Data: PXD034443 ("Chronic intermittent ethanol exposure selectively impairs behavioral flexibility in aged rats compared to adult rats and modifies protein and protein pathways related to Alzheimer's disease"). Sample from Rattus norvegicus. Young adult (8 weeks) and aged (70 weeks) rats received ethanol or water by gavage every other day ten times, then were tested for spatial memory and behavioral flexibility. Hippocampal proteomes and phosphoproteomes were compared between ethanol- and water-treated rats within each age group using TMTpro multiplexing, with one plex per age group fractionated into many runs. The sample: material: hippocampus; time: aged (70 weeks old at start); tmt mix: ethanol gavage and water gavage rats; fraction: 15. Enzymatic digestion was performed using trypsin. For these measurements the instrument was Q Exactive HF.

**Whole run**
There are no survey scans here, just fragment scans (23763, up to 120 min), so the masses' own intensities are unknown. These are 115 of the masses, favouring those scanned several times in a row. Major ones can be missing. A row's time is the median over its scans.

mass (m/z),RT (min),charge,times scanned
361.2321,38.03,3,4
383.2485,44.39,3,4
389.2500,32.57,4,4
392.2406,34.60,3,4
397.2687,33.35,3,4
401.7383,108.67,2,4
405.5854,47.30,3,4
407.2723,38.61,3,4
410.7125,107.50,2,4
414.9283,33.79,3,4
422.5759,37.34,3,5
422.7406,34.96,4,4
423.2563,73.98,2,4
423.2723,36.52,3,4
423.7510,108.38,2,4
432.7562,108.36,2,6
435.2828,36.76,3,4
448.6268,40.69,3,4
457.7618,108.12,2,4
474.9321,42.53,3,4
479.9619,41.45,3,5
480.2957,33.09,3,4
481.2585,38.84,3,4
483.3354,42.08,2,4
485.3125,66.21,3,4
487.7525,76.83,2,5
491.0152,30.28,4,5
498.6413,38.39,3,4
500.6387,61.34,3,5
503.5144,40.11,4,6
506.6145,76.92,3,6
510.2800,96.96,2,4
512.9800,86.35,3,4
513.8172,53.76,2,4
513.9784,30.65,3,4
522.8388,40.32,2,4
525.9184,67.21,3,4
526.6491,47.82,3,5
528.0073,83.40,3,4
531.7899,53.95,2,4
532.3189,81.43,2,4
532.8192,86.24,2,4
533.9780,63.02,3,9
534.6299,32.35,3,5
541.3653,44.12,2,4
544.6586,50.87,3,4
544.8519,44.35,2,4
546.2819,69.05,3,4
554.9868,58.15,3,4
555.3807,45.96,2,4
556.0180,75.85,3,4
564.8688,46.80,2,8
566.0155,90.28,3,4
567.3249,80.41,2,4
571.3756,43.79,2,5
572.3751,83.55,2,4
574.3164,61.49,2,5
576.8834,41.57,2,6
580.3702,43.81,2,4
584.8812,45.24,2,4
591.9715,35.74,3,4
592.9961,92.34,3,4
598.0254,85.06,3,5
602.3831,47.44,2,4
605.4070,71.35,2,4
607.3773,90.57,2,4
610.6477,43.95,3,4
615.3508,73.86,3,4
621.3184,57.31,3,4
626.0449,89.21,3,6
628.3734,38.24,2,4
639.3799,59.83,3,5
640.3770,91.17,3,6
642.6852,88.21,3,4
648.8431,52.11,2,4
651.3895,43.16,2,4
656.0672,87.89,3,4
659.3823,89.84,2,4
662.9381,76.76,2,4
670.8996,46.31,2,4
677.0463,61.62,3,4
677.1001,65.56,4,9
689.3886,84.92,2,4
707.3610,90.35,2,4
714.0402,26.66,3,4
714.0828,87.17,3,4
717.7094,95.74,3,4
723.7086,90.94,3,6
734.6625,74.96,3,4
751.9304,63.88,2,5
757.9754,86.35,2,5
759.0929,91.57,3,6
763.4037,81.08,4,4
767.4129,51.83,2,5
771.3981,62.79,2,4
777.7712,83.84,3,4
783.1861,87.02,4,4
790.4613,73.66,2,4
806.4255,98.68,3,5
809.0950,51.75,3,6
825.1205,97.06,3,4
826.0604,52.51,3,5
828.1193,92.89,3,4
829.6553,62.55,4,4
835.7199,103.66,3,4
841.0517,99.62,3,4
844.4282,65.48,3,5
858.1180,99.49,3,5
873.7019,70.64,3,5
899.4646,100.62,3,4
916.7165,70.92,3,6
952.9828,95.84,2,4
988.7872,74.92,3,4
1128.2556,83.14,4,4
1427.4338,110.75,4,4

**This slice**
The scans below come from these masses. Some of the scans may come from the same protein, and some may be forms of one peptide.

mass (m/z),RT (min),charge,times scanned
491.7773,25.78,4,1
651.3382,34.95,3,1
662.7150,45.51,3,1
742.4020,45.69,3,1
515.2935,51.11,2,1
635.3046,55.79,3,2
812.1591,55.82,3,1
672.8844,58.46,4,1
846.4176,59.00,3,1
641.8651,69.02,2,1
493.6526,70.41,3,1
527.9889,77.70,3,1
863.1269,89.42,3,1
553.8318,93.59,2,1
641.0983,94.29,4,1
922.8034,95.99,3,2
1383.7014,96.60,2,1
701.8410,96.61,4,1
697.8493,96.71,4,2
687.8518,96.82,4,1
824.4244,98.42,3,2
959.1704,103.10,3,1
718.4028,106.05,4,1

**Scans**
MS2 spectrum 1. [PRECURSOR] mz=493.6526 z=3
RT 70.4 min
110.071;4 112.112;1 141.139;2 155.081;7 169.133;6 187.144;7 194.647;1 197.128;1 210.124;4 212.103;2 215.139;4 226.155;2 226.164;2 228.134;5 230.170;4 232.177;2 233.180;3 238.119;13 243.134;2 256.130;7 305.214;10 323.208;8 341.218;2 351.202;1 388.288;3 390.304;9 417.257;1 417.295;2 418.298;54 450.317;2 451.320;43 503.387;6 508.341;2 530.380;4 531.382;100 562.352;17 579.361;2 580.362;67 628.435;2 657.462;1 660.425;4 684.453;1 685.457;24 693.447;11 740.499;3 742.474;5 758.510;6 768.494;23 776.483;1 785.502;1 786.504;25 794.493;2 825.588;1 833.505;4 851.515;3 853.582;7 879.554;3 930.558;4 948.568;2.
Annotation:
m/z 451.320: y1 +K(tmtpro)
m/z 226.164: y1++
m/z 580.362: y2 +E
m/z 693.447: y3 +I
m/z 794.493: y4 +T
m/z 851.515: y5 +G
m/z 948.568: y6 +P
m/z 418.298: b1 +(tmtpro)-L
m/z 531.382: b2 +L
m/z 628.435: b3 +P
m/z 685.457: b4 +G
m/z 786.504: b5 +T
m/z 562.352: y2-H2O
m/z 776.483: y4-H2O
m/z 833.505: y5-H2O
m/z 417.257: y5-H2O++
m/z 930.558: y6-H2O
m/z 768.494: b5-H2O
m/z 390.304: a1
m/z 503.387: a2
m/z 657.462: a4
m/z 758.510: a5
m/z 155.081: PG internal
m/z 187.144: TI-CO internal
m/z 197.128: TI-H2O internal
m/z 215.139: TI internal
m/z 238.119: PGT-H2O internal
m/z 243.134: IE internal
m/z 256.130: PGT internal
m/z 305.214: whole tag
Assignment: (tmtpro)-LLPGTIEK(tmtpro)
Certainty: high, 99%
From: Rho guanine nucleotide exchange factor 7 (Arhgef7, A0A8I6AP31)

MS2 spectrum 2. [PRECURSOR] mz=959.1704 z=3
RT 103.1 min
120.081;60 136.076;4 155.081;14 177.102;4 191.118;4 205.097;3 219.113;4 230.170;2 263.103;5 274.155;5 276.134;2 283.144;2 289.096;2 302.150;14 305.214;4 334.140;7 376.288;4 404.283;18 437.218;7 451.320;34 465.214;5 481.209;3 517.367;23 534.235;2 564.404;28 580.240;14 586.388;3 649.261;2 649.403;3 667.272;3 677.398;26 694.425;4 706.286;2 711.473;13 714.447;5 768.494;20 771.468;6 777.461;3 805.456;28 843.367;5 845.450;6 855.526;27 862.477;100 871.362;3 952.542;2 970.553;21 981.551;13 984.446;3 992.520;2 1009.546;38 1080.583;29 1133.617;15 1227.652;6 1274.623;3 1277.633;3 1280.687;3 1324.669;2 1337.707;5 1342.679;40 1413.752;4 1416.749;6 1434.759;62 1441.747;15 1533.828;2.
Annotation:
m/z 451.320: y1 +K(tmtpro)
m/z 564.404: y2 +L
m/z 711.473: y3 +F
m/z 768.494: y4 +G
m/z 855.526: y5 +S
m/z 970.553: y6 +D
m/z 1133.617: y7 +Y
m/z 1280.687: y8 +F
m/z 1337.707: y9 +G
m/z 1434.759: y10 +P
m/z 1533.828: y11 +V
m/z 404.283: b1 +(tmtpro)-V
m/z 517.367: b2 +L
m/z 677.398: b3 +C(cam)
m/z 805.456: b4 +Q
m/z 862.477: b5 +G
m/z 1009.546: b6 +F
m/z 1080.583: b7 +A
m/z 1227.652: b8 +F
m/z 1342.679: b9 +D
m/z 1441.747: b10 +V
m/z 952.542: y6-H2O
m/z 1416.749: y10-H2O
m/z 845.450: b5-NH3
m/z 992.520: b6-NH3
m/z 1324.669: b9-H2O
m/z 376.288: a1
m/z 649.403: a3
m/z 777.461: a4
m/z 981.551: a6
m/z 1413.752: a10
m/z 155.081: PG internal
m/z 177.102: GF-CO internal
m/z 191.118: FA-CO internal
m/z 205.097: GF internal
m/z 219.113: FA internal
m/z 263.103: FD internal
m/z 276.134: GFA internal
m/z 289.096: C(cam)Q internal
m/z 302.150: PGF internal
m/z 334.140: AFD internal
m/z 465.214: PGFY internal
m/z 481.209: FAFD internal
m/z 580.240: PGFYD internal
m/z 667.272: PGFYDS internal
m/z 120.081: imm. F
m/z 136.076: imm. Y
m/z 305.214: whole tag
Assignment: (tmtpro)-VLC(cam)QGFAFDVPGFYDSGFLK(tmtpro)
Certainty: high, 99%
From: Ribosyldihydronicotinamide dehydrogenase [quinone] (Nqo2, Q6AY80)

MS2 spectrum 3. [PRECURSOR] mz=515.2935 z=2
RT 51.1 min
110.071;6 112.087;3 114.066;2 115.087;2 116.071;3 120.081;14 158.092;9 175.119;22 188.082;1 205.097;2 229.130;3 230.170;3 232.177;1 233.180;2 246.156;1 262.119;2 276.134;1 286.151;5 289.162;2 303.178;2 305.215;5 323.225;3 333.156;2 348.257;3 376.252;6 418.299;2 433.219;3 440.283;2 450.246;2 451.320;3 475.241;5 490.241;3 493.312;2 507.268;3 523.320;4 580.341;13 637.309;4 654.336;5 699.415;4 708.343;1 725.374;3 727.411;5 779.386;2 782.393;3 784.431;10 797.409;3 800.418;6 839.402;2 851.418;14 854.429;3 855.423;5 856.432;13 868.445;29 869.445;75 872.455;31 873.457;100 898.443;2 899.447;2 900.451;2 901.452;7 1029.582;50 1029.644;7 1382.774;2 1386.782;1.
Annotation:
m/z 175.119: y1 +R
m/z 246.156: y2 +A
m/z 303.178: y3 +G
m/z 450.246: y4 +F
m/z 507.268: y5 +G
m/z 654.336: y6 +F
m/z 376.252: b1 +(tmtpro)-A
m/z 523.320: b2 +F
m/z 580.341: b3 +G
m/z 727.411: b4 +F
m/z 784.431: b5 +G
m/z 158.092: y1-NH3
m/z 229.130: y2-NH3
m/z 286.151: y3-NH3
m/z 433.219: y4-NH3
m/z 490.241: y5-NH3
m/z 637.309: y6-NH3
m/z 348.257: a1
m/z 699.415: a4
m/z 1029.582: prec
m/z 262.119: GFG internal
m/z 276.134: FGA internal
m/z 333.156: GFGA internal
m/z 112.087: imm. R-NH3
m/z 120.081: imm. F
m/z 305.215: whole tag
Assignment: (tmtpro)-AFGFGAR
Certainty: high, 99%
From: Copine-6 (Cpne6, A6KH05)

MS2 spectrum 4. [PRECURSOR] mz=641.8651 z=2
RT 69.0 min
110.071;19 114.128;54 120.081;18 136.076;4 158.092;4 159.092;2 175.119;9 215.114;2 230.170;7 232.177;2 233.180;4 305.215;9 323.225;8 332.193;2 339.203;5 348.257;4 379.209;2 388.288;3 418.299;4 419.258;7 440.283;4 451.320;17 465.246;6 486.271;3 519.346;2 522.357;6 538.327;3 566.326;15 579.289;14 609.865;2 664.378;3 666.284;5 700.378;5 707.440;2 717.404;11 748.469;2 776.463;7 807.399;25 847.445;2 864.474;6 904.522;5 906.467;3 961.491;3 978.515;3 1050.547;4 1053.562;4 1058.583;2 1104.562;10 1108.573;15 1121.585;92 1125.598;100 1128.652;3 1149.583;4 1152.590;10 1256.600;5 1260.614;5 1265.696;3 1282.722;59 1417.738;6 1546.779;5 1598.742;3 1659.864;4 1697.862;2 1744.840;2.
Annotation:
m/z 175.119: y1 +R
m/z 379.209: y3 +FG
m/z 717.404: y6 +PLQ
m/z 864.474: y7 +F
m/z 419.258: b1 +(tmtpro)-N
m/z 566.326: b2 +F
m/z 776.463: b4 +PL
m/z 904.522: b5 +Q
m/z 158.092: y1-NH3
m/z 215.114: y2-NH3
m/z 700.378: y6-NH3
m/z 847.445: y7-NH3
m/z 538.327: a2
m/z 748.469: a4
m/z 1282.722: prec
m/z 120.081: imm. F
m/z 305.215: whole tag
Assignment: (tmtpro)-NFPLQFGR
Certainty: fairly high, 90%
From: CWF19-like protein 1 (Cwf19l1, A6JHE9)

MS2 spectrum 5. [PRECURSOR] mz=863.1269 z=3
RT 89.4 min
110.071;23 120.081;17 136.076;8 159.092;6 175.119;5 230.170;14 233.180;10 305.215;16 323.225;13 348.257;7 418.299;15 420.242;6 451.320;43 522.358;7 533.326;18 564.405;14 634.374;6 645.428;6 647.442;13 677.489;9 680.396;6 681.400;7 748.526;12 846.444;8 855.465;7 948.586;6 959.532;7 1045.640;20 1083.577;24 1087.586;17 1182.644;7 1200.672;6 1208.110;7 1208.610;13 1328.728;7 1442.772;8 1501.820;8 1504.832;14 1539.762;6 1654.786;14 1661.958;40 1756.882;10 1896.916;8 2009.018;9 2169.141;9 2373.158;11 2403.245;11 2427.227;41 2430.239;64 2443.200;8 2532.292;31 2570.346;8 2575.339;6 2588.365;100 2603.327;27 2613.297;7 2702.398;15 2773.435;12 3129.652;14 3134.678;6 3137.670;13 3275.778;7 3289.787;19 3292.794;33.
Annotation: none made
Assignment: no confident match

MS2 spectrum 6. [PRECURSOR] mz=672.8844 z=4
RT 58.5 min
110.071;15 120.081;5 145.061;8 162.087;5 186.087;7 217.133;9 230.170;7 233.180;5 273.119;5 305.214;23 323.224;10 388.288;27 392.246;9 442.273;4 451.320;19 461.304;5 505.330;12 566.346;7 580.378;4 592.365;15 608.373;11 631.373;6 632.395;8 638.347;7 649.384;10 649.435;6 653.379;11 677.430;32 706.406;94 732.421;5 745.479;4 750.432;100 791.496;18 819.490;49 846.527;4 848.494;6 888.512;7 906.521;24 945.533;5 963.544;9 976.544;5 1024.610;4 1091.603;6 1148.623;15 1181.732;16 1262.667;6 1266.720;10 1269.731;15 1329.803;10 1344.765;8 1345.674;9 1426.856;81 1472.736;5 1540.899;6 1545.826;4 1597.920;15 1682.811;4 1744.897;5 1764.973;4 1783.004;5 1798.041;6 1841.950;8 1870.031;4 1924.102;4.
Annotation:
m/z 451.320: y1 +K(tmtpro)
m/z 566.346: y2 +D
m/z 653.379: y3 +S
m/z 750.432: y4 +P
m/z 1329.803: y6 +FK(tmtpro)
m/z 1426.856: y7 +P
m/z 1540.899: y8 +N
m/z 1597.920: y9 +G
m/z 1783.004: y11 +GQ
m/z 1870.031: y12 +S
m/z 392.246: b1 +(tmtpro)-S
m/z 505.330: b2 +I
m/z 592.365: b3 +S
m/z 649.384: b4 +G
m/z 706.406: b5 +G
m/z 819.490: b6 +I
m/z 906.521: b7 +S
m/z 963.544: b8 +G
m/z 1091.603: b9 +Q
m/z 1148.623: b10 +G
m/z 1262.667: b11 +N
m/z 732.421: y4-H2O
m/z 631.373: b4-H2O
m/z 888.512: b7-H2O
m/z 945.533: b8-H2O
m/z 791.496: a6
m/z 1344.765: prec++
m/z 145.061: SG internal
m/z 186.087: GQ internal
m/z 273.119: SGQ internal
m/z 580.378: FK(tmtpro) internal
m/z 677.430: PFK(tmtpro) internal
m/z 976.544: PFK(tmtpro)PSD internal
m/z 120.081: imm. F
m/z 305.214: whole tag
Assignment: (tmtpro)-SISGGISGQGNPFK(tmtpro)PSDK(tmtpro)
Certainty: high, 99%
From: Leucine-rich repeat-containing protein 7 (Lrrc7, P70587)

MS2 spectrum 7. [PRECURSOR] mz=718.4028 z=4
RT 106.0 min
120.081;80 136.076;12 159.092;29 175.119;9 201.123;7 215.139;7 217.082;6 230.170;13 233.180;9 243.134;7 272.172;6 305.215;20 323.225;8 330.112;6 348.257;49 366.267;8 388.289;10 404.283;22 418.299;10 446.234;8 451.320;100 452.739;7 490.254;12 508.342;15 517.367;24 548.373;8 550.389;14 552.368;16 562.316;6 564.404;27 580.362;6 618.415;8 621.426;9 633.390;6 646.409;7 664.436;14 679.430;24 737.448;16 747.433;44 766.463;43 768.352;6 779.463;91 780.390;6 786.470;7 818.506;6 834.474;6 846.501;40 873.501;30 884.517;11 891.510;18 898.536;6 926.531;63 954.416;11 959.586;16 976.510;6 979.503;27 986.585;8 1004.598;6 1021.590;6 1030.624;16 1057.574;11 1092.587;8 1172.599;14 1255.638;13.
Annotation:
m/z 451.320: y1 +K(tmtpro)
m/z 552.368: y2 +T
m/z 737.448: y5 +GGA
m/z 884.517: y6 +F
m/z 633.390: b4
m/z 747.433: b5 +N
m/z 846.501: b6 +V
m/z 959.586: b7 +I
m/z 1030.624: b8 +A
m/z 348.257: a1
m/z 548.373: a3
m/z 818.506: a6
m/z 120.081: imm. F
m/z 159.092: imm. W
m/z 305.215: whole tag
Assignment: (tmtpro)-ALSGNVIAWAESQIEIFGGATK(tmtpro)
Certainty: fairly high, 90%
From: Neuronal pentraxin-1 (Nptx1, P47971)

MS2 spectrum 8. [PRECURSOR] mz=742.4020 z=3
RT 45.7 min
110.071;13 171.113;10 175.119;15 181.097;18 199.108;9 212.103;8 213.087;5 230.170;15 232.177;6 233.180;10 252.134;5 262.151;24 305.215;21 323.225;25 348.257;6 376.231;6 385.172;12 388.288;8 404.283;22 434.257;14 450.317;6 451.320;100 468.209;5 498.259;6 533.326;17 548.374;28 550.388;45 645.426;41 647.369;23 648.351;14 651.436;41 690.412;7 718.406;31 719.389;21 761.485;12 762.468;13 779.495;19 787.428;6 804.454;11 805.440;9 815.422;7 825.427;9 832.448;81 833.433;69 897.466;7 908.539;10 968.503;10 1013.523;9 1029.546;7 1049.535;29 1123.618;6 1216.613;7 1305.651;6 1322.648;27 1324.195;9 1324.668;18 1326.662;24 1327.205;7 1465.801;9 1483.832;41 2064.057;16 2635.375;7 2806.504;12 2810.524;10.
Annotation:
m/z 451.320: y1 +K(tmtpro)
m/z 550.388: y2 +V
m/z 651.436: y3 +T
m/z 779.495: y4 +Q
m/z 908.539: y5 +E
m/z 1123.618: y7 +NT
m/z 404.283: b1 +(tmtpro)-V
m/z 533.326: b2 +E
m/z 647.369: b3 +N
m/z 718.406: b4 +A
m/z 833.433: b5 +N(deam)
m/z 1216.613: b9
m/z 761.485: y4-H2O
m/z 762.468: y4-NH3
m/z 815.422: b5-H2O
m/z 1013.523: b7-H2O
m/z 690.412: a4
m/z 805.440: a5
m/z 385.172: AN(deam)PT internal
m/z 305.215: whole tag
Assignment: (tmtpro)-VENAN(deam)PTANTEQTVK(tmtpro)
Certainty: medium, 65%
Other contenders: (tmtpro)-VEN(deam)ANPTANTEQTVK(tmtpro) (very low, 25%)
From: Leucine-rich repeat-containing protein 7 (Lrrc7, P70587)

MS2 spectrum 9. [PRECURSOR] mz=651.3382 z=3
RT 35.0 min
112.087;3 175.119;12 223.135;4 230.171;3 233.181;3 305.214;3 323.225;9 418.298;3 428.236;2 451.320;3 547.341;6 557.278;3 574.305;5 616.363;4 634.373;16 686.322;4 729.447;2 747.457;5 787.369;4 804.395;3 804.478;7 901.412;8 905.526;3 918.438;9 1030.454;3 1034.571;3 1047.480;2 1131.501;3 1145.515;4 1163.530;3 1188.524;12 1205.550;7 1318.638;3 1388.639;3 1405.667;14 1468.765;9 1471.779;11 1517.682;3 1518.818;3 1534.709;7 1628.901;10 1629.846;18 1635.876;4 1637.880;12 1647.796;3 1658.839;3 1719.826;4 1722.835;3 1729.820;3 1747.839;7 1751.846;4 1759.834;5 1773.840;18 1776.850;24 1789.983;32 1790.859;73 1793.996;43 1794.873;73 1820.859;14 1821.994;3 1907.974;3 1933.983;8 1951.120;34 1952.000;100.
Annotation:
m/z 175.119: y1 +R
m/z 223.135: y3++ +NR
m/z 574.305: y4 +E
m/z 804.395: y6 +TE
m/z 918.438: y7 +N
m/z 1047.480: y8 +E
m/z 1205.550: y10 +GT
m/z 1318.638: y11 +I
m/z 1405.667: y12 +S
m/z 1534.709: y13 +Q(deam)
m/z 418.298: b1 +(tmtpro)-L
m/z 547.341: b2 +Q(deam)
m/z 634.373: b3 +S
m/z 747.457: b4 +I
m/z 804.478: b5 +G
m/z 905.526: b6 +T
m/z 1034.571: b7 +E
m/z 428.236: y3-NH3
m/z 557.278: y4-NH3
m/z 686.322: y5-NH3
m/z 787.369: y6-NH3
m/z 901.412: y7-NH3
m/z 1030.454: y8-NH3
m/z 1131.501: y9-NH3
m/z 1188.524: y10-NH3
m/z 1388.639: y12-NH3
m/z 1517.682: y13-NH3
m/z 616.363: b3-H2O
m/z 729.447: b4-H2O
m/z 1952.000: prec
m/z 112.087: imm. R-NH3
m/z 305.214: whole tag
Assignment: (tmtpro)-LQ(deam)SIGTENTEENRR
Certainty: high, 99%
From: Fructose-bisphosphate aldolase A (Aldoa, P05065)

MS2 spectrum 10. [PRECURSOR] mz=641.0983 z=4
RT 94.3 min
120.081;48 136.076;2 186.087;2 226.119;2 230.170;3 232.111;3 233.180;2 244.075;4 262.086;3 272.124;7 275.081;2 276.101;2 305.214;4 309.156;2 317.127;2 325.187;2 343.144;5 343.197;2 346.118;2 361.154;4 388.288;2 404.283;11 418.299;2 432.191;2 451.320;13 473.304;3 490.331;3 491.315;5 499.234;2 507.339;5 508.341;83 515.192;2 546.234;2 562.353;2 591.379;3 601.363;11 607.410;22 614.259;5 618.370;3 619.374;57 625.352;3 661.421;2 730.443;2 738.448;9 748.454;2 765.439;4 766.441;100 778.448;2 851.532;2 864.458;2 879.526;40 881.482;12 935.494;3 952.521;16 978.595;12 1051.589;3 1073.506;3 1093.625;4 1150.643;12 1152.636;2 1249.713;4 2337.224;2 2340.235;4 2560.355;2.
Annotation:
m/z 451.320: y1 +K(tmtpro)
m/z 508.341: y2 +G
m/z 607.410: y3 +V
m/z 881.482: y5 +NC(cam)
m/z 952.521: y6 +A
m/z 1051.589: y7 +V
m/z 1152.636: y8 +T
m/z 404.283: b1 +(tmtpro)-V
m/z 491.315: b2 +S
m/z 619.374: b3 +Q
m/z 766.441: b4 +F
m/z 879.526: b5 +L
m/z 978.595: b6 +V
m/z 1093.625: b7 +D
m/z 1150.643: b8 +G
m/z 1249.713: b9 +V
m/z 490.331: y2-H2O
m/z 864.458: y5-NH3
m/z 935.494: y6-NH3
m/z 473.304: b2-H2O
m/z 601.363: b3-H2O
m/z 591.379: a3
m/z 738.448: a4
m/z 851.532: a5
m/z 186.087: AN internal
m/z 244.075: C(cam)T-H2O internal
m/z 262.086: C(cam)T internal
m/z 272.124: VDG internal
m/z 275.081: NC(cam) internal
m/z 317.127: GVC(cam) internal
m/z 343.144: VC(cam)T-H2O internal
m/z 346.118: ANC(cam) internal
m/z 361.154: VC(cam)T internal
m/z 432.191: C(cam)TVA internal
m/z 120.081: imm. F
m/z 305.214: whole tag
Assignment: (tmtpro)-VSQFLVDGVC(cam)TVANC(cam)VGK(tmtpro)
Certainty: high, 99%
From: Spartin (Spart, E9PT90)

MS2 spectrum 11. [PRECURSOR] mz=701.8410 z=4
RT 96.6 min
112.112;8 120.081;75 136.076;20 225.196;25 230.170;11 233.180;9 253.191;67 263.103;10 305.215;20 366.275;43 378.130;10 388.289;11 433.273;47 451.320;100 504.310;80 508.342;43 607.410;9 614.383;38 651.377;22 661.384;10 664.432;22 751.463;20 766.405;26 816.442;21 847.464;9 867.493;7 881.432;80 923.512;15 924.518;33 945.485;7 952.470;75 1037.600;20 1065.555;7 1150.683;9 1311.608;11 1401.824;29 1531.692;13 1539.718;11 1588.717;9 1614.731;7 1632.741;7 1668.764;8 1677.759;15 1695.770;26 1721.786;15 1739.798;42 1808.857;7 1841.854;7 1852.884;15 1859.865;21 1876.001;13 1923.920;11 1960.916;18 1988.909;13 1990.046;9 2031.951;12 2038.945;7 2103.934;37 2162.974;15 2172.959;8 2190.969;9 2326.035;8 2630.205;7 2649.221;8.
Annotation:
m/z 451.320: y1 +K(tmtpro)
m/z 614.383: y2 +Y
m/z 816.442: y4 +DS
m/z 945.485: y5 +E
m/z 1668.764: y11
m/z 1739.798: y12 +A
m/z 1852.884: y13 +I
m/z 1923.920: y14 +A
m/z 2038.945: y15 +D
m/z 433.273: b1 +(tmtpro)-Q
m/z 504.310: b2 +A
m/z 651.377: b3 +F
m/z 766.405: b4 +D
m/z 881.432: b5 +D
m/z 952.470: b6 +A
m/z 1065.555: b7 +I
m/z 1531.692: b11
m/z 1632.741: b12 +T
m/z 1859.865: b14 +LN
m/z 1988.909: b15 +E
m/z 2103.934: b16 +D
m/z 2190.969: b17 +S
m/z 1721.786: y12-H2O
m/z 1614.731: b12-H2O
m/z 1841.854: b14-H2O
m/z 2172.959: b17-H2O
m/z 1960.916: a15
m/z 2162.974: a17
m/z 263.103: FD internal
m/z 378.130: FDD internal
m/z 120.081: imm. F
m/z 136.076: imm. Y
m/z 305.215: whole tag
Assignment: (tmtpro)-QAFDDAIAELDTLNEDSYK(tmtpro), carrying a calcium ion in place of two protons (+37.947 Da) at an undetermined site
Certainty: fairly high, 90%
From: 14-3-3 protein eta (Ywhah, P68511)

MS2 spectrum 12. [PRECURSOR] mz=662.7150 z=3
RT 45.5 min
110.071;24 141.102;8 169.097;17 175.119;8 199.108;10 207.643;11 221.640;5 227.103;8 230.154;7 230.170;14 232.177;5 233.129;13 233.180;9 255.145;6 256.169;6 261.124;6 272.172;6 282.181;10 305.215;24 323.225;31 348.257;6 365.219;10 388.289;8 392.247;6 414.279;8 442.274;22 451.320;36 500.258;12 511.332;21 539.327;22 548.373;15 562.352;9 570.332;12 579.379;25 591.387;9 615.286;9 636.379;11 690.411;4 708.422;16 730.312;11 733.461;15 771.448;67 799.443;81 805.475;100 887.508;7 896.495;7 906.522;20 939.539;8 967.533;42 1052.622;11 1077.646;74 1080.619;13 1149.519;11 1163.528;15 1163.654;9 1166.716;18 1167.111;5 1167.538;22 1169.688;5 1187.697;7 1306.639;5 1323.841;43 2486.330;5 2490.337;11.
Annotation:
m/z 451.320: y1 +K(tmtpro)
m/z 579.379: y2 +Q
m/z 708.422: y3 +E
m/z 805.475: y4 +P
m/z 906.522: y5 +T
m/z 1187.697: y8 +PAL
m/z 539.327: b2 +(tmtpro)-PH
m/z 636.379: b3 +P
m/z 799.443: b4 +Y
m/z 896.495: b5 +P
m/z 967.533: b6 +A
m/z 1080.619: b7 +L
m/z 562.352: y2-NH3
m/z 690.411: y3-H2O
m/z 1169.688: y8-H2O
m/z 1163.654: b8-H2O
m/z 511.332: a2
m/z 771.448: a4
m/z 939.539: a6
m/z 1052.622: a7
m/z 141.102: PA-CO internal
m/z 169.097: PA internal
m/z 199.108: TP internal
m/z 227.103: PE internal
m/z 233.129: PY-CO internal
m/z 261.124: PY internal
m/z 282.181: PAL internal
m/z 110.071: imm. H
m/z 305.215: whole tag
Assignment: (tmtpro)-PHPYPALTPEQK(tmtpro)
Certainty: fairly high, 95%
From: Fructose-bisphosphate aldolase A (Aldoa, P05065)

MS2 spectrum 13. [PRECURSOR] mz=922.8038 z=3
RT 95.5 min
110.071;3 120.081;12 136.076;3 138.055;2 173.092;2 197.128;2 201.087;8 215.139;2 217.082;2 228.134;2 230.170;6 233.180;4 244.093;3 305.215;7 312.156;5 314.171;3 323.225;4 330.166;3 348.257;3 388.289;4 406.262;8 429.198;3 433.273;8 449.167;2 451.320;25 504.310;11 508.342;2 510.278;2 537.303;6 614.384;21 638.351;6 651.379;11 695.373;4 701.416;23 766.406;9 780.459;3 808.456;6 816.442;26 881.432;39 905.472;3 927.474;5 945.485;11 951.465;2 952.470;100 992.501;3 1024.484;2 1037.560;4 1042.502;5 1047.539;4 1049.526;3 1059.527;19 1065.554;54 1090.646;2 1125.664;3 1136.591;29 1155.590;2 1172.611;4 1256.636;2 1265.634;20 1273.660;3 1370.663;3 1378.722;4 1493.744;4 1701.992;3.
Against scan 11, the neutral mass is about 37.95 Da lighter. Shared peaks include that scan's b4, b5, b6, b7, y1, y2, y4 and y5. Moved by the same mass: scan 11's b11 to 1493.744.
Annotation:
m/z 451.320: y1 +K(tmtpro)
m/z 614.384: y2 +Y
m/z 701.416: y3 +S
m/z 816.442: y4 +D
m/z 945.485: y5 +E
m/z 1059.527: y6 +N
m/z 1172.611: y7 +L
m/z 1273.660: y8 +T
m/z 433.273: b1 +(tmtpro)-Q
m/z 504.310: b2 +A
m/z 651.379: b3 +F
m/z 766.406: b4 +D
m/z 881.432: b5 +D
m/z 952.470: b6 +A
m/z 1065.554: b7 +I
m/z 1136.591: b8 +A
m/z 1265.634: b9 +E
m/z 1378.722: b10 +L
m/z 1493.744: b11 +D
m/z 927.474: y5-H2O
m/z 1042.502: y6-NH3
m/z 1155.590: y7-NH3
m/z 1256.636: y8-NH3
m/z 1047.539: b7-H2O
m/z 1037.560: a7
m/z 173.092: AE-CO internal
m/z 197.128: TL-H2O internal
m/z 201.087: AE internal
m/z 215.139: TL internal
m/z 217.082: DT internal
m/z 228.134: LN internal
m/z 244.093: NE internal
m/z 312.156: LDT-H2O internal
m/z 314.171: IAE internal
m/z 330.166: LDT internal
m/z 429.198: AELD internal
m/z 449.167: AFDD internal
m/z 120.081: imm. F
m/z 136.076: imm. Y
m/z 305.215: whole tag
Assignment: (tmtpro)-QAFDDAIAELDTLNEDSYK(tmtpro)
Certainty: high, 99%
From: 14-3-3 protein eta (Ywhah, P68511)

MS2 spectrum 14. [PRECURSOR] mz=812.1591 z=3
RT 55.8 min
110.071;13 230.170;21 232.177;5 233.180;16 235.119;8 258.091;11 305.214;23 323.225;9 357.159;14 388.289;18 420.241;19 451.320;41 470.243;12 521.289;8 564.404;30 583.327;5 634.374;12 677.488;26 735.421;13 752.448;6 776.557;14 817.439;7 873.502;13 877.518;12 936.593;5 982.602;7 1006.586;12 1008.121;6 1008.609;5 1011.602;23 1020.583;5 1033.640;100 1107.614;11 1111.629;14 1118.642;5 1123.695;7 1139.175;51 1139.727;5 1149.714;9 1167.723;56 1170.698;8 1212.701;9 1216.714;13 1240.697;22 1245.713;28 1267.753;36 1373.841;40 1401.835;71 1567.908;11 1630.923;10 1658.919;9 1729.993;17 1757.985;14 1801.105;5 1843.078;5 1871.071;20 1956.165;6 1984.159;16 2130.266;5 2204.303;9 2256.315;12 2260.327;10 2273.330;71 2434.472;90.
Annotation:
m/z 451.320: y1 +K(tmtpro)
m/z 564.404: y2 +L
m/z 677.488: y3 +L
m/z 776.557: y4 +V
m/z 936.593: y5 +C(cam)
m/z 1033.640: y6 +P
m/z 1170.698: y7 +H
m/z 1267.753: y8 +P
m/z 1801.105: y10 +TK(tmtpro)
m/z 1008.121: y12++ +TL
m/z 420.241: b1 +(tmtpro)-D
m/z 521.289: b2 +T
m/z 634.374: b3 +L
m/z 735.421: b4 +T
m/z 1167.723: b5 +K(tmtpro)
m/z 1401.835: b7 +PH
m/z 1658.919: b9 +PC(cam)
m/z 1757.985: b10 +V
m/z 1871.071: b11 +L
m/z 1984.159: b12 +L
m/z 1149.714: b5-H2O
m/z 1139.727: a5
m/z 1373.841: a7
m/z 1630.923: a9
m/z 1729.993: a10
m/z 1843.078: a11
m/z 1956.165: a12
m/z 2434.472: prec
m/z 235.119: PH internal
m/z 258.091: PC(cam) internal
m/z 357.159: PC(cam)V internal
m/z 470.243: PC(cam)VL internal
m/z 583.327: PC(cam)VLL internal
m/z 110.071: imm. H
m/z 305.214: whole tag
Assignment: (tmtpro)-DTLTK(tmtpro)PHPC(cam)VLLK(tmtpro)
Certainty: high, 99%
From: Copine-6 (Cpne6, A6KH05)

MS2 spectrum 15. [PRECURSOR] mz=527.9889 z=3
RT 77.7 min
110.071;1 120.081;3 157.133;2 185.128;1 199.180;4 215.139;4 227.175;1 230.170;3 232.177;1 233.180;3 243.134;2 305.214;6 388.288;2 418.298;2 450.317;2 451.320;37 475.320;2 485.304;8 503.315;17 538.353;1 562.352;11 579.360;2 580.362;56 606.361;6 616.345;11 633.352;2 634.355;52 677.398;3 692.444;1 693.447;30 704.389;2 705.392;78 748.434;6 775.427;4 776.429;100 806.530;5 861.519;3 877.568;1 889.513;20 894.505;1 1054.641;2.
Annotation:
m/z 451.320: y1 +K(tmtpro)
m/z 580.362: y2 +E
m/z 693.447: y3 +L
m/z 806.530: y4 +L
m/z 877.568: y5 +A
m/z 503.315: b2 +(tmtpro)-PT
m/z 634.355: b3 +M
m/z 705.392: b4 +A
m/z 776.429: b5 +A
m/z 889.513: b6 +L
m/z 562.352: y2-H2O
m/z 485.304: b2-H2O
m/z 616.345: b3-H2O
m/z 475.320: a2
m/z 606.361: a3
m/z 677.398: a4
m/z 748.434: a5
m/z 861.519: a6
m/z 157.133: AL-CO internal
m/z 185.128: AL internal
m/z 199.180: LL-CO internal
m/z 215.139: LE-CO internal
m/z 227.175: LL internal
m/z 243.134: LE internal
m/z 305.214: whole tag
Assignment: (tmtpro)-PTMAALLEK(tmtpro)
Certainty: high, 99%
From: Leucine-rich repeat-containing protein 7 (Lrrc7, P70587)

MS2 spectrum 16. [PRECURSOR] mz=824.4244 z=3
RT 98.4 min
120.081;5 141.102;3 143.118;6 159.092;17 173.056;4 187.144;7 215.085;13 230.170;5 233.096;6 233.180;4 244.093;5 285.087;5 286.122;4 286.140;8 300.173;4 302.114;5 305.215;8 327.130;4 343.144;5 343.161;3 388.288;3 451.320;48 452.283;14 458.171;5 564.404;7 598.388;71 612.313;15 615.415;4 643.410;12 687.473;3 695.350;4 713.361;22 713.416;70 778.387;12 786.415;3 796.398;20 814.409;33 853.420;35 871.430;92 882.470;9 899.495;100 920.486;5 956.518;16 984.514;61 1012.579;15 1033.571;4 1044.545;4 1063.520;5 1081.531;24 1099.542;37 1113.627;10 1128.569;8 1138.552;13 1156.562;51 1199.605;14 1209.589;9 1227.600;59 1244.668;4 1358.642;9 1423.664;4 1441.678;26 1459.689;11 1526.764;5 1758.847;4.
Annotation:
m/z 451.320: y1 +K(tmtpro)
m/z 598.388: y2 +F
m/z 713.416: y3 +D
m/z 899.495: y4 +W
m/z 1012.579: y5 +I
m/z 1113.627: y6 +T
m/z 1244.668: y7 +M
m/z 452.283: b1 +(tmtpro)-F
m/z 612.313: b2 +C(cam)
m/z 713.361: b3 +T
m/z 814.409: b4 +T
m/z 871.430: b5 +G
m/z 984.514: b6 +I
m/z 1099.542: b7 +D
m/z 1156.562: b8 +G
m/z 1227.600: b9 +A
m/z 1358.642: b10 +M
m/z 1459.689: b11 +T
m/z 1758.847: b13 +IW
m/z 882.470: y4-NH3
m/z 695.350: b3-H2O
m/z 796.398: b4-H2O
m/z 853.420: b5-H2O
m/z 1081.531: b7-H2O
m/z 1138.552: b8-H2O
m/z 1209.589: b9-H2O
m/z 1441.678: b11-H2O
m/z 786.415: a4
m/z 956.518: a6
m/z 1128.569: a8
m/z 1199.605: a9
m/z 173.056: DG internal
m/z 215.085: MT-H2O internal
m/z 233.096: MT internal
m/z 244.093: DGA internal
m/z 286.140: GID internal
m/z 300.173: IW internal
m/z 302.114: WD internal
m/z 343.161: GIDG internal
m/z 120.081: imm. F
m/z 159.092: imm. W
m/z 305.215: whole tag
Assignment: (tmtpro)-FC(cam)TTGIDGAMTIWDFK(tmtpro)
Certainty: high, 99%
From: Actin-related protein 2/3 complex subunit 1A (Arpc1a, Q99PD4)

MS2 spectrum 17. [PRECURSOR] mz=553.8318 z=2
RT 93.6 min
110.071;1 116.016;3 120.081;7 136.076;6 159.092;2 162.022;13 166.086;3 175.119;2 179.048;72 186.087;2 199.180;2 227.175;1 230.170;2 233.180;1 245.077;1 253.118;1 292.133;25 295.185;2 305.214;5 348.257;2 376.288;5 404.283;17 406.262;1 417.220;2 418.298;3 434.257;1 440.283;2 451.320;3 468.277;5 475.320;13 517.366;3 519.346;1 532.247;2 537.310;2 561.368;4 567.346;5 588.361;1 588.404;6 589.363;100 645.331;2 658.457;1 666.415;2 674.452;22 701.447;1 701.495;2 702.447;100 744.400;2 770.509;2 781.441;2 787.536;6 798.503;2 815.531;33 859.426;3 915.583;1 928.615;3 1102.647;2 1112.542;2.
Annotation:
m/z 179.048: y1 +C(cam)
m/z 292.133: y2 +L
m/z 404.283: b1 +(tmtpro)-V
m/z 475.320: b2 +A
m/z 589.363: b3 +N
m/z 702.447: b4 +L
m/z 815.531: b5 +L
m/z 928.615: b6 +L
m/z 798.503: b5-NH3
m/z 376.288: a1
m/z 561.368: a3
m/z 674.452: a4
m/z 787.536: a5
m/z 186.087: AN internal
m/z 199.180: LL-CO internal
m/z 227.175: LL internal
m/z 305.214: whole tag
Assignment: (tmtpro)-VANLLLC(cam)
Certainty: high, 99%
From: Late endosomal/lysosomal adaptor, MAPK and MTOR activator 2 (Lamtor2, A0A1B0GWT7)

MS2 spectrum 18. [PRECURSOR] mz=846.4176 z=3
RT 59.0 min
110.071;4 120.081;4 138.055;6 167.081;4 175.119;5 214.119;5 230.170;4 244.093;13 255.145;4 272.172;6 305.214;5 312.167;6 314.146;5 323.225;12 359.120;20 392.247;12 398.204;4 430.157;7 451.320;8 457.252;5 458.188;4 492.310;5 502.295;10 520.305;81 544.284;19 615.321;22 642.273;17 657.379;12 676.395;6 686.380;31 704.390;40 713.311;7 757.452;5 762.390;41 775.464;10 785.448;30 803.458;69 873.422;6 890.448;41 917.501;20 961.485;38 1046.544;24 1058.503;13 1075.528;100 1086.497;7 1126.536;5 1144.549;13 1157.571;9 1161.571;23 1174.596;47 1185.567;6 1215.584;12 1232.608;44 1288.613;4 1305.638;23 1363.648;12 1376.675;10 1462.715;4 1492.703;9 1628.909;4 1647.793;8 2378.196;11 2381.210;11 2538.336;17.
Annotation:
m/z 175.119: y1 +R
m/z 272.172: y2 +P
m/z 457.252: y4 +QG
m/z 544.284: y5 +S
m/z 615.321: y6 +A
m/z 762.390: y7 +F
m/z 890.448: y8 +Q
m/z 961.485: y9 +A
m/z 1075.528: y10 +N
m/z 1174.596: y11 +V
m/z 1305.638: y12 +M
m/z 1376.675: y13 +A
m/z 392.247: b1 +(tmtpro)-S
m/z 520.305: b2 +Q
m/z 704.390: b4 +PS
m/z 803.458: b5 +V
m/z 917.501: b6 +N
m/z 1046.544: b7 +E
m/z 1161.571: b8 +D
m/z 1232.608: b9 +A
m/z 1363.648: b10 +M
m/z 1462.715: b11 +V
m/z 1647.793: b13 +NA
m/z 255.145: y2-NH3
m/z 312.167: y3-NH3
m/z 873.422: y8-NH3
m/z 1058.503: y10-NH3
m/z 1157.571: y11-NH3
m/z 1288.613: y12-NH3
m/z 502.295: b2-H2O
m/z 686.380: b4-H2O
m/z 785.448: b5-H2O
m/z 1144.549: b8-NH3
m/z 1215.584: b9-NH3
m/z 492.310: a2
m/z 676.395: a4
m/z 775.464: a5
m/z 214.119: VN internal
m/z 244.093: NE internal
m/z 314.146: NAQ internal
m/z 359.120: NED internal
m/z 398.204: PSVN internal
m/z 430.157: NEDA internal
m/z 458.188: VNED internal
m/z 642.273: PSVNED internal
m/z 120.081: imm. F
m/z 305.214: whole tag
Assignment: (tmtpro)-SQPSVNEDAMVNAQFASQGPR
Certainty: high, 99%
From: Leucine-rich repeat-containing protein 7 (Lrrc7, P70587)

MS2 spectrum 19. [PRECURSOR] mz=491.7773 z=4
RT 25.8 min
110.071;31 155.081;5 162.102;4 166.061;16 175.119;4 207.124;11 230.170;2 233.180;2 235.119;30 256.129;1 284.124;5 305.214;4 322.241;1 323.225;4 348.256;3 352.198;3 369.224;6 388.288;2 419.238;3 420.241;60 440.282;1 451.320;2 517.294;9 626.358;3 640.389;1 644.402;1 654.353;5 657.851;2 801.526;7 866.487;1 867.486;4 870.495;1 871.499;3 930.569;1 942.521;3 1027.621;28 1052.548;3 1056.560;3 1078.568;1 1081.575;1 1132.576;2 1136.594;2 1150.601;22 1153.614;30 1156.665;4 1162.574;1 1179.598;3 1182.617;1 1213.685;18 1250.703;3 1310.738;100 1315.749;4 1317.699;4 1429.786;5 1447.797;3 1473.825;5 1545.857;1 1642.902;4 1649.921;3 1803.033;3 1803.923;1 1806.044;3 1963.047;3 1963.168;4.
Annotation:
m/z 175.119: y1 +R
m/z 369.224: y3 +PP
m/z 801.526: y4 +K(tmtpro)
m/z 930.569: y5 +E
m/z 1027.621: y6 +P
m/z 1156.665: y7 +E
m/z 1213.685: y8 +G
m/z 1310.738: y9 +P
m/z 1447.797: y10 +H
m/z 420.241: b1 +(tmtpro)-D
m/z 517.294: b2 +P
m/z 654.353: b3 +H
m/z 352.198: y3-NH3
m/z 1429.786: y10-H2O
m/z 626.358: a3
m/z 155.081: PG internal
m/z 207.124: PH-CO internal
m/z 235.119: PH internal
m/z 284.124: PGE internal
m/z 942.521: PGEPEK(tmtpro) internal
m/z 110.071: imm. H
m/z 305.214: whole tag
Assignment: (tmtpro)-DPHPGEPEK(tmtpro)PPR
Certainty: high, 99%
From: Myelin expression factor 2 (Myef2, A0A0G2K402)

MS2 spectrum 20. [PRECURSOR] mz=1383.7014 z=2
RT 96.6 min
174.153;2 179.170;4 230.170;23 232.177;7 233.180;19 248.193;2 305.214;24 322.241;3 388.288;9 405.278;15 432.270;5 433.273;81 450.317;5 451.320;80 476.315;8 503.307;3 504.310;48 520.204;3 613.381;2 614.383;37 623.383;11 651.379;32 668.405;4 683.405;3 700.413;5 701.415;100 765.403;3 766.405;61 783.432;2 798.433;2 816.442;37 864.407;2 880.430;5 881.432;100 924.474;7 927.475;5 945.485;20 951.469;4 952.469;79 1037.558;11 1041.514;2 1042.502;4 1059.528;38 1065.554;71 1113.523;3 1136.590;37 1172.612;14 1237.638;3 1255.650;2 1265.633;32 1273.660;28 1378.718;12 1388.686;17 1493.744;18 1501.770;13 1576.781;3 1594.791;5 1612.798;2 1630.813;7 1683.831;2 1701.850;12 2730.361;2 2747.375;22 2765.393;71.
The same neutral mass as scan 13, at another charge. The peaks in common include scan 13's y1, y2, y3, y4, y5, y6, y7 and y8.
Annotation:
m/z 451.320: y1 +K(tmtpro)
m/z 614.383: y2 +Y
m/z 701.415: y3 +S
m/z 816.442: y4 +D
m/z 945.485: y5 +E
m/z 1059.528: y6 +N
m/z 1172.612: y7 +L
m/z 1273.660: y8 +T
m/z 1388.686: y9 +D
m/z 1501.770: y10 +L
m/z 1630.813: y11 +E
m/z 1701.850: y12 +A
m/z 433.273: b1 +(tmtpro)-Q
m/z 504.310: b2 +A
m/z 651.379: b3 +F
m/z 766.405: b4 +D
m/z 881.432: b5 +D
m/z 952.469: b6 +A
m/z 1065.554: b7 +I
m/z 1136.590: b8 +A
m/z 1265.633: b9 +E
m/z 1378.718: b10 +L
m/z 1493.744: b11 +D
m/z 1594.791: b12 +T
m/z 683.405: y3-H2O
m/z 798.433: y4-H2O
m/z 927.475: y5-H2O
m/z 1041.514: y6-H2O
m/z 1042.502: y6-NH3
m/z 1255.650: y8-H2O
m/z 1612.798: y11-H2O
m/z 1683.831: y12-H2O
m/z 864.407: b5-NH3
m/z 1576.781: b12-H2O
m/z 405.278: a1
m/z 476.315: a2
m/z 623.383: a3
m/z 924.474: a6
m/z 1037.558: a7
m/z 1237.638: a9
m/z 305.214: whole tag
Assignment: (tmtpro)-QAFDDAIAELDTLNEDSYK(tmtpro)
Certainty: high, 99%
From: 14-3-3 protein eta (Ywhah, P68511)

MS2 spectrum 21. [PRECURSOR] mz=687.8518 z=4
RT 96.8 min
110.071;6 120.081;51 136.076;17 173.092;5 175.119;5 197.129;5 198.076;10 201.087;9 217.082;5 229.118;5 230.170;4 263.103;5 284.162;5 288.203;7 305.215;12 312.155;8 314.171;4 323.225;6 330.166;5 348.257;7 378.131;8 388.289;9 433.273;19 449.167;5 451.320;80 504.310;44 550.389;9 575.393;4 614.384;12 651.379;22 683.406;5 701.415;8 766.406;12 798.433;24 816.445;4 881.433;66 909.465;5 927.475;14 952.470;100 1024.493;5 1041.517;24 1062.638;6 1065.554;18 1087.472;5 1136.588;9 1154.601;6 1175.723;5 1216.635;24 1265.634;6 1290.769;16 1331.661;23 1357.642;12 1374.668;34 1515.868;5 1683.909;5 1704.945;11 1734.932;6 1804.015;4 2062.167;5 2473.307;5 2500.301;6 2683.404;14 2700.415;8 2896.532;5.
Annotation:
m/z 451.320: y1 +K(tmtpro)
m/z 614.384: y2 +Y
m/z 683.406: y3 +S(-h2o)
m/z 798.433: y4 +D
m/z 927.475: y5 +E
m/z 1041.517: y6 +N
m/z 1154.601: y7 +L
m/z 433.273: b1 +(tmtpro)-Q
m/z 504.310: b2 +A
m/z 651.379: b3 +F
m/z 766.406: b4 +D
m/z 881.433: b5 +D
m/z 952.470: b6 +A
m/z 1065.554: b7 +I
m/z 1136.588: b8 +A
m/z 1265.634: b9 +E
m/z 909.465: y5-H2O
m/z 1024.493: y6-NH3
m/z 173.092: AE-CO internal
m/z 201.087: AE internal
m/z 217.082: DT internal
m/z 229.118: LD internal
m/z 263.103: FD internal
m/z 312.155: LDT-H2O internal
m/z 314.171: IAE internal
m/z 330.166: LDT internal
m/z 378.131: FDD internal
m/z 449.167: AFDD internal
m/z 120.081: imm. F
m/z 136.076: imm. Y
m/z 305.215: whole tag
Assignment: (tmtpro)-QAFDDAIAELDTLNEDS(-h2o)YK(tmtpro)
Certainty: low, 45%
Other contenders: (tmtpro)-QAFDDAIAELDTLNE(-h2o)DSYK(tmtpro) (very low, 30%); (tmtpro)-QAFDDAIAELDTLNED(-h2o)SYK(tmtpro) (very low, 15%)
From: 14-3-3 protein eta (Ywhah, P68511)

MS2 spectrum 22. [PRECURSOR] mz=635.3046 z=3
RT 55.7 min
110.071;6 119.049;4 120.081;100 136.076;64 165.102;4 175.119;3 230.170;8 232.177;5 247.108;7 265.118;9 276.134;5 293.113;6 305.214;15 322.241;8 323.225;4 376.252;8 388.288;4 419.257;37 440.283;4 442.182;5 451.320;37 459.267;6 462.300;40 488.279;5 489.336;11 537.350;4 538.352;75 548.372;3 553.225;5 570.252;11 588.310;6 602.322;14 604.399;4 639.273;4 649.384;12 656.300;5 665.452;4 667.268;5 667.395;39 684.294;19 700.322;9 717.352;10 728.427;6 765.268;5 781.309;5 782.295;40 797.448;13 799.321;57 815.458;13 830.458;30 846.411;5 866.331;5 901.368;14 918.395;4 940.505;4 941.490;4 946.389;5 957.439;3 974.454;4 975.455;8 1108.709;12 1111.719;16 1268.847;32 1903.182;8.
Annotation:
m/z 451.320: y1 +K(tmtpro)
m/z 538.352: y2 +S
m/z 667.395: y3 +E
m/z 830.458: y4 +Y
m/z 419.257: b1 +(tmtpro)-N
m/z 570.252: b2 +C(triox)
m/z 684.294: b3 +N
m/z 799.321: b4 +D
m/z 946.389: b5 +F
m/z 649.384: y3-H2O
m/z 940.505: y5-H2O
m/z 941.490: y5-NH3
m/z 553.225: b2-NH3
m/z 667.268: b3-NH3
m/z 781.309: b4-H2O
m/z 782.295: b4-NH3
m/z 656.300: a3
m/z 918.395: a5
m/z 265.118: YE-CO internal
m/z 276.134: FQ internal
m/z 293.113: YE internal
m/z 120.081: imm. F
m/z 136.076: imm. Y
m/z 305.214: whole tag
Assignment: (tmtpro)-NC(triox)NDFQYESK(tmtpro)
Certainty: fairly high, 90%
From: 14-3-3 protein eta (Ywhah, P68511)

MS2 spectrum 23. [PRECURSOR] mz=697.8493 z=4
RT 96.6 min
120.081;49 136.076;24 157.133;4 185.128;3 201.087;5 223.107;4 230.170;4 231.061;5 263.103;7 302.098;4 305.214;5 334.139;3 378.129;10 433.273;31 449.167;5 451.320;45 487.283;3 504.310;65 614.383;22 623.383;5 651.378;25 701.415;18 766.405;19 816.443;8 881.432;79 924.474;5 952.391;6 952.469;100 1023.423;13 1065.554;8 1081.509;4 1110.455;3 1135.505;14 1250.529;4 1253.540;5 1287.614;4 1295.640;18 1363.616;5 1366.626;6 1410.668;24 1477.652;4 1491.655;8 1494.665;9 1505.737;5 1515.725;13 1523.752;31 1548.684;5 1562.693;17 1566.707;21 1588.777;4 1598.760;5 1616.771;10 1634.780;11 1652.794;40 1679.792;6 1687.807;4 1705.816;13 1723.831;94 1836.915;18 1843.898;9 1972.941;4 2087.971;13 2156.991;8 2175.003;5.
Against scan 13, the neutral mass is about 21.98 Da heavier. Shared peaks include scan 13's b4, b5, b6, b7, y1, y2, y3 and y4. Shifted by that mass: scan 13's b11 to 1515.725.
Annotation:
m/z 451.320: y1 +K(tmtpro)
m/z 614.383: y2 +Y
m/z 701.415: y3 +S
m/z 816.443: y4 +D
m/z 1410.668: y9
m/z 1523.752: y10 +L
m/z 1652.794: y11 +E
m/z 1723.831: y12 +A
m/z 1836.915: y13 +I
m/z 433.273: b1 +(tmtpro)-Q
m/z 504.310: b2 +A
m/z 651.378: b3 +F
m/z 766.405: b4 +D
m/z 881.432: b5 +D
m/z 952.469: b6 +A
m/z 1065.554: b7 +I
m/z 1515.725: b11
m/z 1616.771: b12 +T
m/z 1843.898: b14 +LN
m/z 1972.941: b15 +E
m/z 2087.971: b16 +D
m/z 2175.003: b17 +S
m/z 1505.737: y10-H2O
m/z 1634.780: y11-H2O
m/z 1705.816: y12-H2O
m/z 487.283: b2-NH3
m/z 1598.760: b12-H2O
m/z 2156.991: b17-H2O
m/z 623.383: a3
m/z 924.474: a6
m/z 1588.777: a12
m/z 157.133: AI-CO internal
m/z 185.128: AI internal
m/z 201.087: AE internal
m/z 231.061: DD internal
m/z 263.103: FD internal
m/z 302.098: DDA internal
m/z 334.139: AFD internal
m/z 378.129: FDD internal
m/z 449.167: AFDD internal
m/z 120.081: imm. F
m/z 136.076: imm. Y
m/z 305.214: whole tag
Assignment: (tmtpro)-QAFDDAIAELDTLNEDSYK(tmtpro) + a sodium ion in place of a proton (+21.982 Da) (site open)
Certainty: fairly high, 90%
From: 14-3-3 protein eta (Ywhah, P68511)

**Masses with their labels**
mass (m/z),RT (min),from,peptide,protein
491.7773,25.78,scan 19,(tmtpro)-DPHPGEPEK(tmtpro)PPR,Myef2
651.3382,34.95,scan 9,(tmtpro)-LQ(deam)SIGTENTEENRR,Aldoa
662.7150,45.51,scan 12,(tmtpro)-PHPYPALTPEQK(tmtpro),Aldoa
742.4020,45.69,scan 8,(tmtpro)-VENAN(deam)PTANTEQTVK(tmtpro) (site uncertain),Lrrc7
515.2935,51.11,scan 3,(tmtpro)-AFGFGAR,Cpne6
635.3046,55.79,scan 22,(tmtpro)-NC(triox)NDFQYESK(tmtpro),Ywhah
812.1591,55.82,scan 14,(tmtpro)-DTLTK(tmtpro)PHPC(cam)VLLK(tmtpro),Cpne6
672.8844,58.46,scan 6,(tmtpro)-SISGGISGQGNPFK(tmtpro)PSDK(tmtpro),Lrrc7
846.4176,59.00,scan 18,(tmtpro)-SQPSVNEDAMVNAQFASQGPR,Lrrc7
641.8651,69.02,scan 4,(tmtpro)-NFPLQFGR,Cwf19l1
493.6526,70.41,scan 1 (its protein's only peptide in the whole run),(tmtpro)-LLPGTIEK(tmtpro),Arhgef7 (rests on one peptide)
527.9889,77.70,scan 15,(tmtpro)-PTMAALLEK(tmtpro),Lrrc7
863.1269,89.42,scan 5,unknown,-
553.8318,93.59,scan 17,(tmtpro)-VANLLLC(cam),Lamtor2
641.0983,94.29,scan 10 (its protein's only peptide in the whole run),(tmtpro)-VSQFLVDGVC(cam)TVANC(cam)VGK(tmtpro),Spart (rests on one peptide)
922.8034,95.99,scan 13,(tmtpro)-QAFDDAIAELDTLNEDSYK(tmtpro),Ywhah
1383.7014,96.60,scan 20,(tmtpro)-QAFDDAIAELDTLNEDSYK(tmtpro),Ywhah
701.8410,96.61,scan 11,(tmtpro)-QAFDDAIAELDTLNEDSYK(tmtpro) + a calcium ion in place of two protons (+37.947 Da) (site open),Ywhah
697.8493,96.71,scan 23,(tmtpro)-QAFDDAIAELDTLNEDSYK(tmtpro) + a sodium ion in place of a proton (+21.982 Da) (site open),Ywhah
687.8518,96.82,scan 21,(tmtpro)-QAFDDAIAELDTLNEDS(-h2o)YK(tmtpro) (site uncertain),Ywhah
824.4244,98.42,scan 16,(tmtpro)-FC(cam)TTGIDGAMTIWDFK(tmtpro),Arpc1a
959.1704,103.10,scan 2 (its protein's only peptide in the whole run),(tmtpro)-VLC(cam)QGFAFDVPGFYDSGFLK(tmtpro),Nqo2 (rests on one peptide)
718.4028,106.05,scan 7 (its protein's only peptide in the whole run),(tmtpro)-ALSGNVIAWAESQIEIFGGATK(tmtpro),Nptx1 (rests on one peptide)

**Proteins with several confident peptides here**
- Scans 3 and 14: 2 peptides of Copine-6 (Cpne6, A6KH05). These scans cover residues 35-47 and 359-365 of its 557 residues.
- Scans 6, 8, 15 and 18: 4 peptides of Leucine-rich repeat-containing protein 7 (Lrrc7, P70587). These scans cover residues 596-610, 1089-1109, 1222-1230 and 1413-1430 of its 1490 residues.
- Scans 9 and 12: 2 peptides of Fructose-bisphosphate aldolase A (Aldoa, P05065). These scans cover residues 2-13 and 44-57 of its 364 residues.
- Scans 11, 13, 20, 21, 22 and 23: 2 peptides of 14-3-3 protein eta (Ywhah, P68511). These scans cover residues 111-120 and 199-217 of its 246 residues.